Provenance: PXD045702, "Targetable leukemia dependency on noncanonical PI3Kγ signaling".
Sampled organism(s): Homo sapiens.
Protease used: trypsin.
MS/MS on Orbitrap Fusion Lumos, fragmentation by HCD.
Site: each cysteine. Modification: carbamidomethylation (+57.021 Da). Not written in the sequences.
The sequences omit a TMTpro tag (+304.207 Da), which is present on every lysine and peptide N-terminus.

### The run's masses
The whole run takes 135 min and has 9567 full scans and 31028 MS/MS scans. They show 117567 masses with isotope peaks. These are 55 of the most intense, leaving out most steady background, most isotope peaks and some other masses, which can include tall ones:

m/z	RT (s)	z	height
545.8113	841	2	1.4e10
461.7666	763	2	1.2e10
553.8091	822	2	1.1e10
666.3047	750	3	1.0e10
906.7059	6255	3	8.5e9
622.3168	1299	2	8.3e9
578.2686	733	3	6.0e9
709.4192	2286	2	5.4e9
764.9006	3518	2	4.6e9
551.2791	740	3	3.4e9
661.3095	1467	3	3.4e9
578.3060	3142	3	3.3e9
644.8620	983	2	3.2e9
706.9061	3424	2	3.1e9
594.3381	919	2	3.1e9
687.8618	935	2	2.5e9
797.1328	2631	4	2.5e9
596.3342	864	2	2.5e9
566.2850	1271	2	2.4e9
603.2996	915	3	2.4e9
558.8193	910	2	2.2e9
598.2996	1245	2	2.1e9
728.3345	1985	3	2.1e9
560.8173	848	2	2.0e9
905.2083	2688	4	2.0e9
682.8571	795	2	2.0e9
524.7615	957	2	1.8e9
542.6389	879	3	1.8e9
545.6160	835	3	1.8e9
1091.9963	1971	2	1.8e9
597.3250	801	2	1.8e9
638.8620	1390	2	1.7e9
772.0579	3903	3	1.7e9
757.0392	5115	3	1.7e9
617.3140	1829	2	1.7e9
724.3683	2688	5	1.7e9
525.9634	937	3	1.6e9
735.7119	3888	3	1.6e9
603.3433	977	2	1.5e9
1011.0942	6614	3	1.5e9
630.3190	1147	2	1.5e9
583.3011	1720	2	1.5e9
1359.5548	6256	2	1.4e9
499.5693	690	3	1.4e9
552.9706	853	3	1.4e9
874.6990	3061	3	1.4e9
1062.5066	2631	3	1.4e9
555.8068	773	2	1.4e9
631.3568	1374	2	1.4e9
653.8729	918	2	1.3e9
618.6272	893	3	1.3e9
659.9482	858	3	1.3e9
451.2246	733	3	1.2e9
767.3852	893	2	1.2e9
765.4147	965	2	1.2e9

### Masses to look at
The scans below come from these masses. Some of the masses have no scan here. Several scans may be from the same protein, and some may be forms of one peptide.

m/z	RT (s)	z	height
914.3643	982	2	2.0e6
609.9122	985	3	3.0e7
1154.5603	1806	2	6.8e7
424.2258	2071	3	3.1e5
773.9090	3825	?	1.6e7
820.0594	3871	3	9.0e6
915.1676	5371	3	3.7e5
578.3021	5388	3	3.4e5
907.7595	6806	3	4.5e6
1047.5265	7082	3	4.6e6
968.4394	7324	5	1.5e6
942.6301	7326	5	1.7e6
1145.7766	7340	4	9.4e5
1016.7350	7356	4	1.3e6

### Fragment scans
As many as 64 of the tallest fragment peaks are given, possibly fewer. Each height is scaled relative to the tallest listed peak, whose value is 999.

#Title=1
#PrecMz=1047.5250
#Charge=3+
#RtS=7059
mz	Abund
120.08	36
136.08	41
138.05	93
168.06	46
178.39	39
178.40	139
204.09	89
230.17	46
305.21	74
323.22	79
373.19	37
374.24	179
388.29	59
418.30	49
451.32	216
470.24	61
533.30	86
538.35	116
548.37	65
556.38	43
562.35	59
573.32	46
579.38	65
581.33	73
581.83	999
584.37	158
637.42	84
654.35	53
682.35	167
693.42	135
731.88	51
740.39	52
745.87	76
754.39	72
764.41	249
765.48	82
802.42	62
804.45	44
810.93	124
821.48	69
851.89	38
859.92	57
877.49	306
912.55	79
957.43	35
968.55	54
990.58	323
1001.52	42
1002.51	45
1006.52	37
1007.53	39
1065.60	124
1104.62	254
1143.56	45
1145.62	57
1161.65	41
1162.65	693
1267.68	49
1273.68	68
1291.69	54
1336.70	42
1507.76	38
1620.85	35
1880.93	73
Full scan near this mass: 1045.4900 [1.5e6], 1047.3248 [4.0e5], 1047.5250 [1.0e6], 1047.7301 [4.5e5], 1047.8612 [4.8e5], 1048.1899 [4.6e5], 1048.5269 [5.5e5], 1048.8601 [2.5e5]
Assignments: 581.83 is y7 2+; 1162.65 is y7; 990.58 is b7; 877.49 is b6; 1104.62 is b8; 764.41 is b5; 451.32 is y1; 693.42 is y3; 1065.60 is y6; 533.30 is y6 2+; 305.21 is intact tag; 1880.93 is b15-H3PO4; 821.48 is y4; 1273.68 is y8-H2O; 579.38 is y2; 470.24 is int(PPFQ); 562.35 is b3; 1145.62 is y7-NH3; 1291.69 is y8; 968.55 is y5; 418.30 is b1; 1267.68 is b9; 573.32 is y7-NH3 2+; 804.45 is y4-NH3; 1336.70 is b10-H3PO4; 136.08 is imm Y; 1507.76 is b12-H3PO4; 373.19 is int(PFQ); 120.08 is imm F; 1620.85 is b13-H3PO4
Top hit: LGSSDILNYS[+79.9663]GNLMEPPFQNQK (confidence 0.99)
Source protein: Thioredoxin domain-containing protein 9 (TXNDC9, O14530)

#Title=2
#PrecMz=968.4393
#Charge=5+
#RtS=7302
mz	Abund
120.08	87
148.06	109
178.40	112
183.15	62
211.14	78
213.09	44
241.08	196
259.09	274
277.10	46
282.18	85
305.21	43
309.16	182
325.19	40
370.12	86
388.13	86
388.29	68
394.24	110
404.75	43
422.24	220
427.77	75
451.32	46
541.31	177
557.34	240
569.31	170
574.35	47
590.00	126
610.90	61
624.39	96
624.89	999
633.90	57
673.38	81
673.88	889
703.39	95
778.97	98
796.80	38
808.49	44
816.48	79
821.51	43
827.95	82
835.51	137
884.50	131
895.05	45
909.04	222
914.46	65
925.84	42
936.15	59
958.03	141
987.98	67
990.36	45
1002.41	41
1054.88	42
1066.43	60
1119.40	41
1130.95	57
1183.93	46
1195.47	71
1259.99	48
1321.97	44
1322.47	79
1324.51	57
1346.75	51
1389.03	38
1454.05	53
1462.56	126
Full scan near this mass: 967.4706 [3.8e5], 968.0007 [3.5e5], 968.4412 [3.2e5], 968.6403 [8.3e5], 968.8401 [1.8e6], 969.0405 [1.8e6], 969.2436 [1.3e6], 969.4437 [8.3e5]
Assignments: 624.89 is b6-H3PO4 2+; 673.88 is b6 2+; 259.09 is y2-H2O; 909.04 is b11-H3PO4 2+; 422.24 is int(PPNL); 309.16 is int(PPN); 569.31 is int(PPNLF); 958.03 is b11 2+; 835.51 is b10-H3PO4 2+; 884.50 is b10 2+; 1462.56 is y24 2+; 148.06 is y1; 778.97 is b9-H3PO4 2+; 703.39 is b4-H3PO4; 120.08 is imm F; 388.13 is y3-H2O; 282.18 is int(PLA); 827.95 is b9 2+; 816.48 is b5-H3PO4; 1322.47 is y21 2+ M+1; 211.14 is int(PL); 914.46 is b5; 183.15 is int(PL-CO); 1454.05 is y24-NH3 2+; 1346.75 is b6; 574.35 is b3-H3PO4; 277.10 is y2; 1321.97 is y21 2+; 305.21 is intact tag; 325.19 is int(PNL)
Top hit: SIS[+79.9663]EIKPPNLFPLAPQEITHCHDEDDDEEEEEEEE (confidence 0.60) / S[+79.9663]ISEIKPPNLFPLAPQEITHCHDEDDDEEEEEEEE (confidence 0.30)
Same sequence; the site is what is uncertain.
Source protein: Cytosolic purine 5'-nucleotidase (NT5C2, P49902)

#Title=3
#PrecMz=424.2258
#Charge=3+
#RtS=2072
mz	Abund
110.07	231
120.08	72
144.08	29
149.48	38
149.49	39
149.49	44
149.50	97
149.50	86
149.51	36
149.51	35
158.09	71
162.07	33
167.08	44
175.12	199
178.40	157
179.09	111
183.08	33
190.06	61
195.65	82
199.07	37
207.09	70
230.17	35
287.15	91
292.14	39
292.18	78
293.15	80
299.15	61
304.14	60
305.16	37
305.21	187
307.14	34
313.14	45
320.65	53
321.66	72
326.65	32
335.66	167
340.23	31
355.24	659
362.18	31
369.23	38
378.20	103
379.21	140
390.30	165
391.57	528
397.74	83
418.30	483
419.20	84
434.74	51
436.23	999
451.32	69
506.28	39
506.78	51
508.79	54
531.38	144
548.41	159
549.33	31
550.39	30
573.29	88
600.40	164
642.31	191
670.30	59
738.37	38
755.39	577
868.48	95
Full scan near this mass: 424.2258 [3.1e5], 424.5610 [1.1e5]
Assignments: 436.23 is y4; 755.39 is y7-H3PO4; 391.57 is parent-H3PO4 3+; 418.30 is b1; 110.07 is imm H; 175.12 is y1; 642.31 is y6-H3PO4; 305.21 is intact tag; 390.30 is a1; 600.40 is b3-H3PO4; 531.38 is b2; 379.21 is y3; 378.20 is y7-H3PO4 2+; 287.15 is y5 2+; 573.29 is y5; 419.20 is y4-NH3; 397.74 is b5-H3PO4 2+; 321.66 is y6-H3PO4 2+; 120.08 is imm F; 158.09 is y1-NH3; 369.23 is b4-H3PO4 2+; 305.16 is y2-NH3; 362.18 is y3-NH3
Top hit: ILS[+79.9663]HGGFR (confidence 0.99)
Source protein: Interleukin enhancer-binding factor 2 (ILF2, Q12905)

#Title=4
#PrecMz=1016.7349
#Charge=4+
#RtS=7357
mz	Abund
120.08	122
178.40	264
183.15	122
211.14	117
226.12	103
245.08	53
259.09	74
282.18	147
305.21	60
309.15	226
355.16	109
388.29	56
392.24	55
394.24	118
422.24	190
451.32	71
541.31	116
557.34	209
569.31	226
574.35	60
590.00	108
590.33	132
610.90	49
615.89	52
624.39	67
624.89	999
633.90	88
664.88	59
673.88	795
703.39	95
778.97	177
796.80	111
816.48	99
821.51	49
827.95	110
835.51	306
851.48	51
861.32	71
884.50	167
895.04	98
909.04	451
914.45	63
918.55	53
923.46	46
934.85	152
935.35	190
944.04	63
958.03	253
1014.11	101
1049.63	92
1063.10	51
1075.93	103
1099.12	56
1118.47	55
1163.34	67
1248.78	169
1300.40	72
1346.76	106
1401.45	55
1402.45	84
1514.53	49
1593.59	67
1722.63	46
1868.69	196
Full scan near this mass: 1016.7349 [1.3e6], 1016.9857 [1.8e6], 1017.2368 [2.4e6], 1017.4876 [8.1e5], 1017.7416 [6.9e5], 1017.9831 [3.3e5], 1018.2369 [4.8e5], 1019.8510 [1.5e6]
Assignments: 624.89 is b6-H3PO4 2+; 673.88 is b6 2+; 909.04 is b11-H3PO4 2+; 835.51 is b10-H3PO4 2+; 958.03 is b11 2+; 569.31 is int(PPNLF); 309.15 is int(PPN); 1868.69 is y15; 935.35 is y15 2+ M+1; 422.24 is int(PPNL); 778.97 is b9-H3PO4 2+; 1248.78 is b6-H3PO4; 884.50 is b10 2+; 934.85 is y15 2+; 282.18 is int(PLA); 183.15 is int(PL-CO); 120.08 is imm F; 211.14 is int(PL); 827.95 is b9 2+; 355.16 is int(PQE); 1346.76 is b6; 226.12 is int(PQ); 1014.11 is b13-H3PO4 2+; 816.48 is b5-H3PO4; 703.39 is b4-H3PO4; 1049.63 is b14-H3PO4 2+; 1402.45 is y11 M+1; 259.09 is y2-H2O; 1300.40 is y10; 1163.34 is y9; 914.45 is b5; 305.21 is intact tag; 574.35 is b3-H3PO4; 664.88 is b6-H2O 2+; 1401.45 is y11; 392.24 is b1; 245.08 is int(DE); 1063.10 is b13 2+; 1514.53 is y12
Top hit: SIS[+79.9663]EIKPPNLFPLAPQEITHCHDEDDDEE (confidence 0.95)
Source protein: Cytosolic purine 5'-nucleotidase (NT5C2, P49902)

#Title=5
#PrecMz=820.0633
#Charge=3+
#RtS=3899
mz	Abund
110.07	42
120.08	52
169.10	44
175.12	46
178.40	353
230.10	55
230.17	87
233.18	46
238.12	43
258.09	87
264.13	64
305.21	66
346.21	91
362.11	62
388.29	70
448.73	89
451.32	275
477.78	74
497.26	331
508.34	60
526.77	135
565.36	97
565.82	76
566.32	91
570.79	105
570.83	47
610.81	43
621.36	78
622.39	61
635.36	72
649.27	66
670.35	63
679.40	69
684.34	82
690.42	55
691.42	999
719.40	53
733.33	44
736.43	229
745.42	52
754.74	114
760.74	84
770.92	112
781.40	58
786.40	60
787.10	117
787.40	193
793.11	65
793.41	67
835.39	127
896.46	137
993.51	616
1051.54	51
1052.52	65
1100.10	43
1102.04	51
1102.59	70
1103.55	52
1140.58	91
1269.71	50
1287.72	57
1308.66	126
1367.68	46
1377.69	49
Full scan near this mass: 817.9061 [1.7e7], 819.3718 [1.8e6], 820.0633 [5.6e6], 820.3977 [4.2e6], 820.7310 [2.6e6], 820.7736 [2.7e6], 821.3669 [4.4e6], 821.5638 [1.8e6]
Assignments: 691.42 is b3-H3PO4; 993.51 is y8; 497.26 is y8 2+; 451.32 is y1; 736.43 is y6; 787.40 is parent-H3PO4 3+; 896.46 is y7; 526.77 is b6-H3PO4 2+; 835.39 is y14 2+; 1308.66 is y11; 570.79 is y9 2+; 565.36 is y3; 1140.58 is y9; 346.21 is b3-H3PO4 2+; 448.73 is y7 2+; 258.09 is int(PC); 684.34 is b9-H3PO4 2+; 679.40 is y5; 305.21 is intact tag; 1052.52 is b6-H3PO4; 362.11 is int(PPS[+79.9663]); 622.39 is y4; 508.34 is y2; 786.40 is y14-H3PO4 2+; 230.10 is int(PC-CO); 719.40 is y6-NH3; 120.08 is imm F; 1377.69 is y12-H3PO4; 1367.68 is b9-H3PO4; 733.33 is b9 2+; 169.10 is int(PA); 610.81 is b8-H3PO4 2+
Top hit: RFT[+79.9663]PPS[+79.9663]PAFPCGGGGGK (confidence 0.99)
Source protein: Runt-related transcription factor 3 (RUNX3, Q13761)

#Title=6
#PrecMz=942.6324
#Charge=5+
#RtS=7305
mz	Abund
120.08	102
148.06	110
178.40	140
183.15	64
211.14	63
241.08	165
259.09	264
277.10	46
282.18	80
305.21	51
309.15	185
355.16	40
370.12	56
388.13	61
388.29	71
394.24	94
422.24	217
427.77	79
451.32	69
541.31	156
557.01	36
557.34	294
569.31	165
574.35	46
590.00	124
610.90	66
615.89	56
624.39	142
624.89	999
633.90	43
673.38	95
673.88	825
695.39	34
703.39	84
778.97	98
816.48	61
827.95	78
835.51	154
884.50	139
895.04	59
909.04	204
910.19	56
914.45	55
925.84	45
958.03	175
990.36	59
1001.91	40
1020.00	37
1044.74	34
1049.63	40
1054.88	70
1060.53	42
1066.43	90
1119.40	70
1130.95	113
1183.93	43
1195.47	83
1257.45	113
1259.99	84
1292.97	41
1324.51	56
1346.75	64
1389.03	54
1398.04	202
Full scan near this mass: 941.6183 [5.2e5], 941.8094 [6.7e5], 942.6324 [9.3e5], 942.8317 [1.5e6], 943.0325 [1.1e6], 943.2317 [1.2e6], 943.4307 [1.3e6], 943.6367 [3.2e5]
Relative to scan 4, the neutral mass is about 645.22 Da heavier. Recurring here: that scan's b5, b6, b6 2+, b9 2+, b10 2+ and b11 2+. Moved by the same mass, divided by the ion's charge: scan 4's y15 2+ to 1257.45 (y20 2+ here).
Assignments: 624.89 is b6-H3PO4 2+; 673.88 is b6 2+; 259.09 is y2-H2O; 422.24 is int(PPNL); 909.04 is b11-H3PO4 2+; 1398.04 is y23 2+; 309.15 is int(PPN); 958.03 is b11 2+; 569.31 is int(PPNLF); 835.51 is b10-H3PO4 2+; 884.50 is b10 2+; 1257.45 is y20 2+; 148.06 is y1; 120.08 is imm F; 778.97 is b9-H3PO4 2+; 703.39 is b4-H3PO4; 282.18 is int(PLA); 827.95 is b9 2+; 1346.75 is b6; 183.15 is int(PL-CO); 211.14 is int(PL); 816.48 is b5-H3PO4; 388.13 is y3-H2O; 914.45 is b5; 1389.03 is y23-H2O 2+; 305.21 is intact tag; 277.10 is y2; 574.35 is b3-H3PO4; 1292.97 is y21 2+; 1049.63 is b14-H3PO4 2+; 355.16 is int(PQE)
Top hit: SIS[+79.9663]EIKPPNLFPLAPQEITHCHDEDDDEEEEEEE (confidence 0.60) / S[+79.9663]ISEIKPPNLFPLAPQEITHCHDEDDDEEEEEEE (confidence 0.30)
Same sequence; the site is what is uncertain.
Source protein: Cytosolic purine 5'-nucleotidase (NT5C2, P49902)

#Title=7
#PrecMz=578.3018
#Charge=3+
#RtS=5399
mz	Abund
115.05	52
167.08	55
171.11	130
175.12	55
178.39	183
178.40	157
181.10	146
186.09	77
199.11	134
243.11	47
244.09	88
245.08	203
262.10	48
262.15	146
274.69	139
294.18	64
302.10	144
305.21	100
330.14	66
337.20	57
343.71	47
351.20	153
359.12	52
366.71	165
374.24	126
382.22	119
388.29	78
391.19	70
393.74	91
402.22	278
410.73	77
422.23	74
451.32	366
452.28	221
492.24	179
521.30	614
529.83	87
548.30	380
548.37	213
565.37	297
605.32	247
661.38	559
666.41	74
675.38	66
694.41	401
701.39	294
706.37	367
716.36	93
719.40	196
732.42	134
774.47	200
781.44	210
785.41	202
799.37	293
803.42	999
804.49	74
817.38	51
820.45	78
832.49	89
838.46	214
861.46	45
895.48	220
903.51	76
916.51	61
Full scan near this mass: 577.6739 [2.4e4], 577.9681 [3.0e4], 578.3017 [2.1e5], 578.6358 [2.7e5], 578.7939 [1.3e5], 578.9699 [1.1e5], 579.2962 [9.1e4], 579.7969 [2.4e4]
Assignments: 803.42 is y7; 521.30 is b2-H3PO4; 706.37 is y6; 799.37 is b4-H2O; 402.22 is y7 2+; 605.32 is y5; 785.41 is y7-H2O; 719.40 is b4-H3PO4; 492.24 is y4; 262.15 is y2; 305.21 is intact tag; 832.49 is b5-H3PO4; 391.19 is y3; 916.51 is y8; 175.12 is y1; 817.38 is b4
Top hit: S[+79.9663]FPTLPTLTESR (confidence 0.99)
Source protein: Runt-related transcription factor 3 (RUNX3, Q13761)

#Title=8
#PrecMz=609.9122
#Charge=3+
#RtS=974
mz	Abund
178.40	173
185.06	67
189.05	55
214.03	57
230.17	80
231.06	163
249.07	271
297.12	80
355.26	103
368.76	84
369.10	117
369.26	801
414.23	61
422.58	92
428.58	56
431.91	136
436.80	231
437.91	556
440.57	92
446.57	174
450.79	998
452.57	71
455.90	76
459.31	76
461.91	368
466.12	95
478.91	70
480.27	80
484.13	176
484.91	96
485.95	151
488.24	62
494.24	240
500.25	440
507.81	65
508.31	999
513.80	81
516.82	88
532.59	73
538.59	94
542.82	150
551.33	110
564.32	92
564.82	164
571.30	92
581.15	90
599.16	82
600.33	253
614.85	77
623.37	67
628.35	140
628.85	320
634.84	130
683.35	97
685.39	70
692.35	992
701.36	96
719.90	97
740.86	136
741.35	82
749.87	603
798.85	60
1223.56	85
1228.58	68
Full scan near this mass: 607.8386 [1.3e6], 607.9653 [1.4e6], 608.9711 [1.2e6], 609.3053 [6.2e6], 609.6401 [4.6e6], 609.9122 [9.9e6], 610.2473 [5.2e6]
Assignments: 508.31 is b3 2+; 450.79 is b2 2+; 369.26 is b1 2+; 249.07 is y2; 600.33 is b5-H3PO4 2+; 231.06 is y2-H2O; 542.82 is b4-H3PO4 2+; 741.35 is b7-H3PO4 2+; 798.85 is b8-H3PO4 2+
Top hit: KYDS[+79.9663]DS[+79.9663]DDD (confidence 0.99)
Source protein: Thioredoxin domain-containing protein 9 (TXNDC9, O14530)

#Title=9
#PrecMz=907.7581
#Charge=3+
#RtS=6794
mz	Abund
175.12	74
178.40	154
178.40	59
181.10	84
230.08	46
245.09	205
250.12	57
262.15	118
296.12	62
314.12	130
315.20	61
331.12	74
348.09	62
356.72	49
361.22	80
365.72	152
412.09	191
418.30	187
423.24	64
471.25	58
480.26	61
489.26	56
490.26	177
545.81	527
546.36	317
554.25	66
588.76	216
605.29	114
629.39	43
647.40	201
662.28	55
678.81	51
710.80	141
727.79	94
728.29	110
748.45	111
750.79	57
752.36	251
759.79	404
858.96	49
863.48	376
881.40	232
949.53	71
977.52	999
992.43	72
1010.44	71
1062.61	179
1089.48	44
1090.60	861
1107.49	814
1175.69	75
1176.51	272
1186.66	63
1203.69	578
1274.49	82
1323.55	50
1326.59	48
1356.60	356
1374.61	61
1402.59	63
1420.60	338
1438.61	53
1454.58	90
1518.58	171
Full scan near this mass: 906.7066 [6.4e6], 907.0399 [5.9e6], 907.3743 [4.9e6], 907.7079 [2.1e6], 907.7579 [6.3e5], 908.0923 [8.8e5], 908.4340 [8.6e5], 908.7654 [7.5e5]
Assignments: 977.52 is b6; 1090.60 is b7; 1107.49 is y9; 1203.69 is b8; 759.79 is y12 2+; 863.48 is b5; 1420.60 is y12-H3PO4; 546.36 is b2; 1176.51 is y10-H3PO4; 752.36 is y6; 881.40 is y7; 588.76 is y10-H3PO4 2+; 245.09 is int(PM[+15.9949]); 647.40 is b3; 412.09 is int(PM[+15.9949]S[+79.9663]); 418.30 is b1; 1062.61 is a7; 490.26 is y4; 1518.58 is y12; 710.80 is y12-H3PO4 2+; 262.15 is y2; 605.29 is y5; 748.45 is b4; 728.29 is y12-CH4SO 2+ M+1; 727.79 is y12-CH4SO 2+; 1454.58 is y12-CH4SO; 1274.49 is y10; 361.22 is y3; 1175.69 is a8; 331.12 is int(TDN); 175.12 is y1; 992.43 is y8-H2O; 949.53 is a6; 1010.44 is y8; 554.25 is y9 2+; 1186.66 is b8-NH3; 750.79 is y12-H2O 2+; 662.28 is y11-H3PO4 2+; 1323.55 is y11-H3PO4; 230.08 is int(DN); 1089.48 is y9-H2O; 629.39 is b3-H2O
Top hit: LQTTDNLLPM[+15.9949]S[+79.9663]PEEFDEVSR (confidence 0.99)
Source protein: Signal transducer and activator of transcription 1-alpha/beta (STAT1, P42224)

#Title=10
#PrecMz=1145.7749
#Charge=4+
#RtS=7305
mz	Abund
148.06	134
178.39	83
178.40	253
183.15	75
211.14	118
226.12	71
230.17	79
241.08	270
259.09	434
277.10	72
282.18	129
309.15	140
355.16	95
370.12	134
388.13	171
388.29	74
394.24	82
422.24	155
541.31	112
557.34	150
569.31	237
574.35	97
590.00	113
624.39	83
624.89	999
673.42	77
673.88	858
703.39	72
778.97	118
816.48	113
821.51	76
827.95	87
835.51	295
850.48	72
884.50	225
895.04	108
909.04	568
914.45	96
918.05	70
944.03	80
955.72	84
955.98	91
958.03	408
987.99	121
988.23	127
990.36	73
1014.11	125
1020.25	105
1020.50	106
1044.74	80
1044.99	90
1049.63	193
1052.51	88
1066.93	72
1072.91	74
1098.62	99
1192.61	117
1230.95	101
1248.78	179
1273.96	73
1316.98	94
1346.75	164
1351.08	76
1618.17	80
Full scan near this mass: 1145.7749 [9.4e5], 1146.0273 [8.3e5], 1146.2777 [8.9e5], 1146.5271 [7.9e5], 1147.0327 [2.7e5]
Relative to scan 4, the neutral mass is about 516.16 Da heavier. The peaks in common include that scan's b5, b6, b6 2+, b9 2+, b10 2+ and b11 2+.
Assignments: 624.89 is b6-H3PO4 2+; 673.88 is b6 2+; 909.04 is b11-H3PO4 2+; 259.09 is y2-H2O; 958.03 is b11 2+; 835.51 is b10-H3PO4 2+; 569.31 is int(PPNLF); 884.50 is b10 2+; 1049.63 is b14-H3PO4 2+; 1248.78 is b6-H3PO4; 388.13 is y3-H2O; 1346.75 is b6; 422.24 is int(PPNL); 309.15 is int(PPN); 148.06 is y1; 282.18 is int(PLA); 1014.11 is b13-H3PO4 2+; 778.97 is b9-H3PO4 2+; 211.14 is int(PL); 816.48 is b5-H3PO4; 1098.62 is b14 2+; 574.35 is b3-H3PO4; 914.45 is b5; 355.16 is int(PQE); 827.95 is b9 2+; 673.42 is b7-H3PO4 2+; 183.15 is int(PL-CO); 277.10 is y2; 703.39 is b4-H3PO4; 226.12 is int(PQ)
Top hit: SIS[+79.9663]EIKPPNLFPLAPQEITHCHDEDDDEEEEEE (confidence 0.60) / S[+79.9663]ISEIKPPNLFPLAPQEITHCHDEDDDEEEEEE (confidence 0.30)
Same sequence; the site is what is uncertain.
Source protein: Cytosolic purine 5'-nucleotidase (NT5C2, P49902)

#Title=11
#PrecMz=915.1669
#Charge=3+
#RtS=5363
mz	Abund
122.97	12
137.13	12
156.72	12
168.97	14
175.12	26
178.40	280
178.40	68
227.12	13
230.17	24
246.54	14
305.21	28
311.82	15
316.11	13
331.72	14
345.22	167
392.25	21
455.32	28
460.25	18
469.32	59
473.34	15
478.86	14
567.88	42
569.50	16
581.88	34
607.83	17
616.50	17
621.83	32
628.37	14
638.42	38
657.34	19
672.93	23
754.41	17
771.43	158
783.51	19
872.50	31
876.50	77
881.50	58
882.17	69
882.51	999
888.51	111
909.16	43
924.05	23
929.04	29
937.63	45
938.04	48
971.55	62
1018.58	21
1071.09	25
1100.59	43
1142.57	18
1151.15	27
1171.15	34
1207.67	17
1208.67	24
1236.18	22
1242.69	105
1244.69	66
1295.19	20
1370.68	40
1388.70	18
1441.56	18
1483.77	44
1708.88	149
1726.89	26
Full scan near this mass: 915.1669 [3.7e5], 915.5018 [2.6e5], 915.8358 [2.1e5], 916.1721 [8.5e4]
Assignments: 882.51 is parent-H3PO4 3+; 345.22 is y3; 771.43 is y7; 1708.88 is y17-H3PO4; 971.55 is y9; 469.32 is b3 2+; 881.50 is b12-H3PO4 2+; 938.04 is b13-H3PO4 2+; 937.63 is b3; 1483.77 is y14-H3PO4; 1100.59 is y10; 909.16 is parent-H2O 3+; 1370.68 is y13-H3PO4; 638.42 is b7 2+; 581.88 is b6 2+; 305.21 is intact tag; 1151.15 is b17-H3PO4 2+; 175.12 is y1; 1071.09 is y18-H3PO4 2+; 672.93 is b8-H3PO4 2+; 392.25 is b1; 460.25 is y4; 754.41 is y7-NH3
Top hit: SLKPGALS[+79.9663]NSESIPTIDGLR (confidence 0.80) / SLKPGALSNS[+79.9663]ESIPTIDGLR (confidence 0.15)
Same sequence; the site is what is uncertain.
Source protein: STAM-binding protein (STAMBP, O95630)

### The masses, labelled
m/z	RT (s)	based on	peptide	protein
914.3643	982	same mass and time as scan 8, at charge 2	KYDS[+79.9663]DS[+79.9663]DDD	TXNDC9
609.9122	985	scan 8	KYDS[+79.9663]DS[+79.9663]DDD	TXNDC9
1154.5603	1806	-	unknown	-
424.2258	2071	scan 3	ILS[+79.9663]HGGFR	ILF2
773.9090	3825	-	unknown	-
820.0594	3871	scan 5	RFT[+79.9663]PPS[+79.9663]PAFPCGGGGGK	RUNX3
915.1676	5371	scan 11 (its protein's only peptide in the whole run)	SLKPGALS[+79.9663]NSESIPTIDGLR (site uncertain)	STAMBP (rests on one peptide)
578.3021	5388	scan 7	S[+79.9663]FPTLPTLTESR	RUNX3
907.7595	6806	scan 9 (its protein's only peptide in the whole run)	LQTTDNLLPM[+15.9949]S[+79.9663]PEEFDEVSR	STAT1 (rests on one peptide)
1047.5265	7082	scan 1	LGSSDILNYS[+79.9663]GNLMEPPFQNQK	TXNDC9
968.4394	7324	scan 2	SIS[+79.9663]EIKPPNLFPLAPQEITHCHDEDDDEEEEEEEE (site uncertain)	NT5C2
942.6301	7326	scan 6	SIS[+79.9663]EIKPPNLFPLAPQEITHCHDEDDDEEEEEEE (site uncertain)	NT5C2
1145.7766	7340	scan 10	SIS[+79.9663]EIKPPNLFPLAPQEITHCHDEDDDEEEEEE (site uncertain)	NT5C2
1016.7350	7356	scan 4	SIS[+79.9663]EIKPPNLFPLAPQEITHCHDEDDDEE	NT5C2

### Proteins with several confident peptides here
- Scans 1 and 8: 2 peptides of Thioredoxin domain-containing protein 9 (TXNDC9, O14530). These scans cover residues 179-200 and 218-226 of its 226 residues.
- Scans 2, 4, 6 and 10: 4 peptides of Cytosolic purine 5'-nucleotidase (NT5C2, P49902). These scans cover residues 527-561 of its 561 residues.
- Scans 5 and 7: 2 peptides of Runt-related transcription factor 3 (RUNX3, Q13761). These scans cover residues 12-28 and 251-262 of its 415 residues.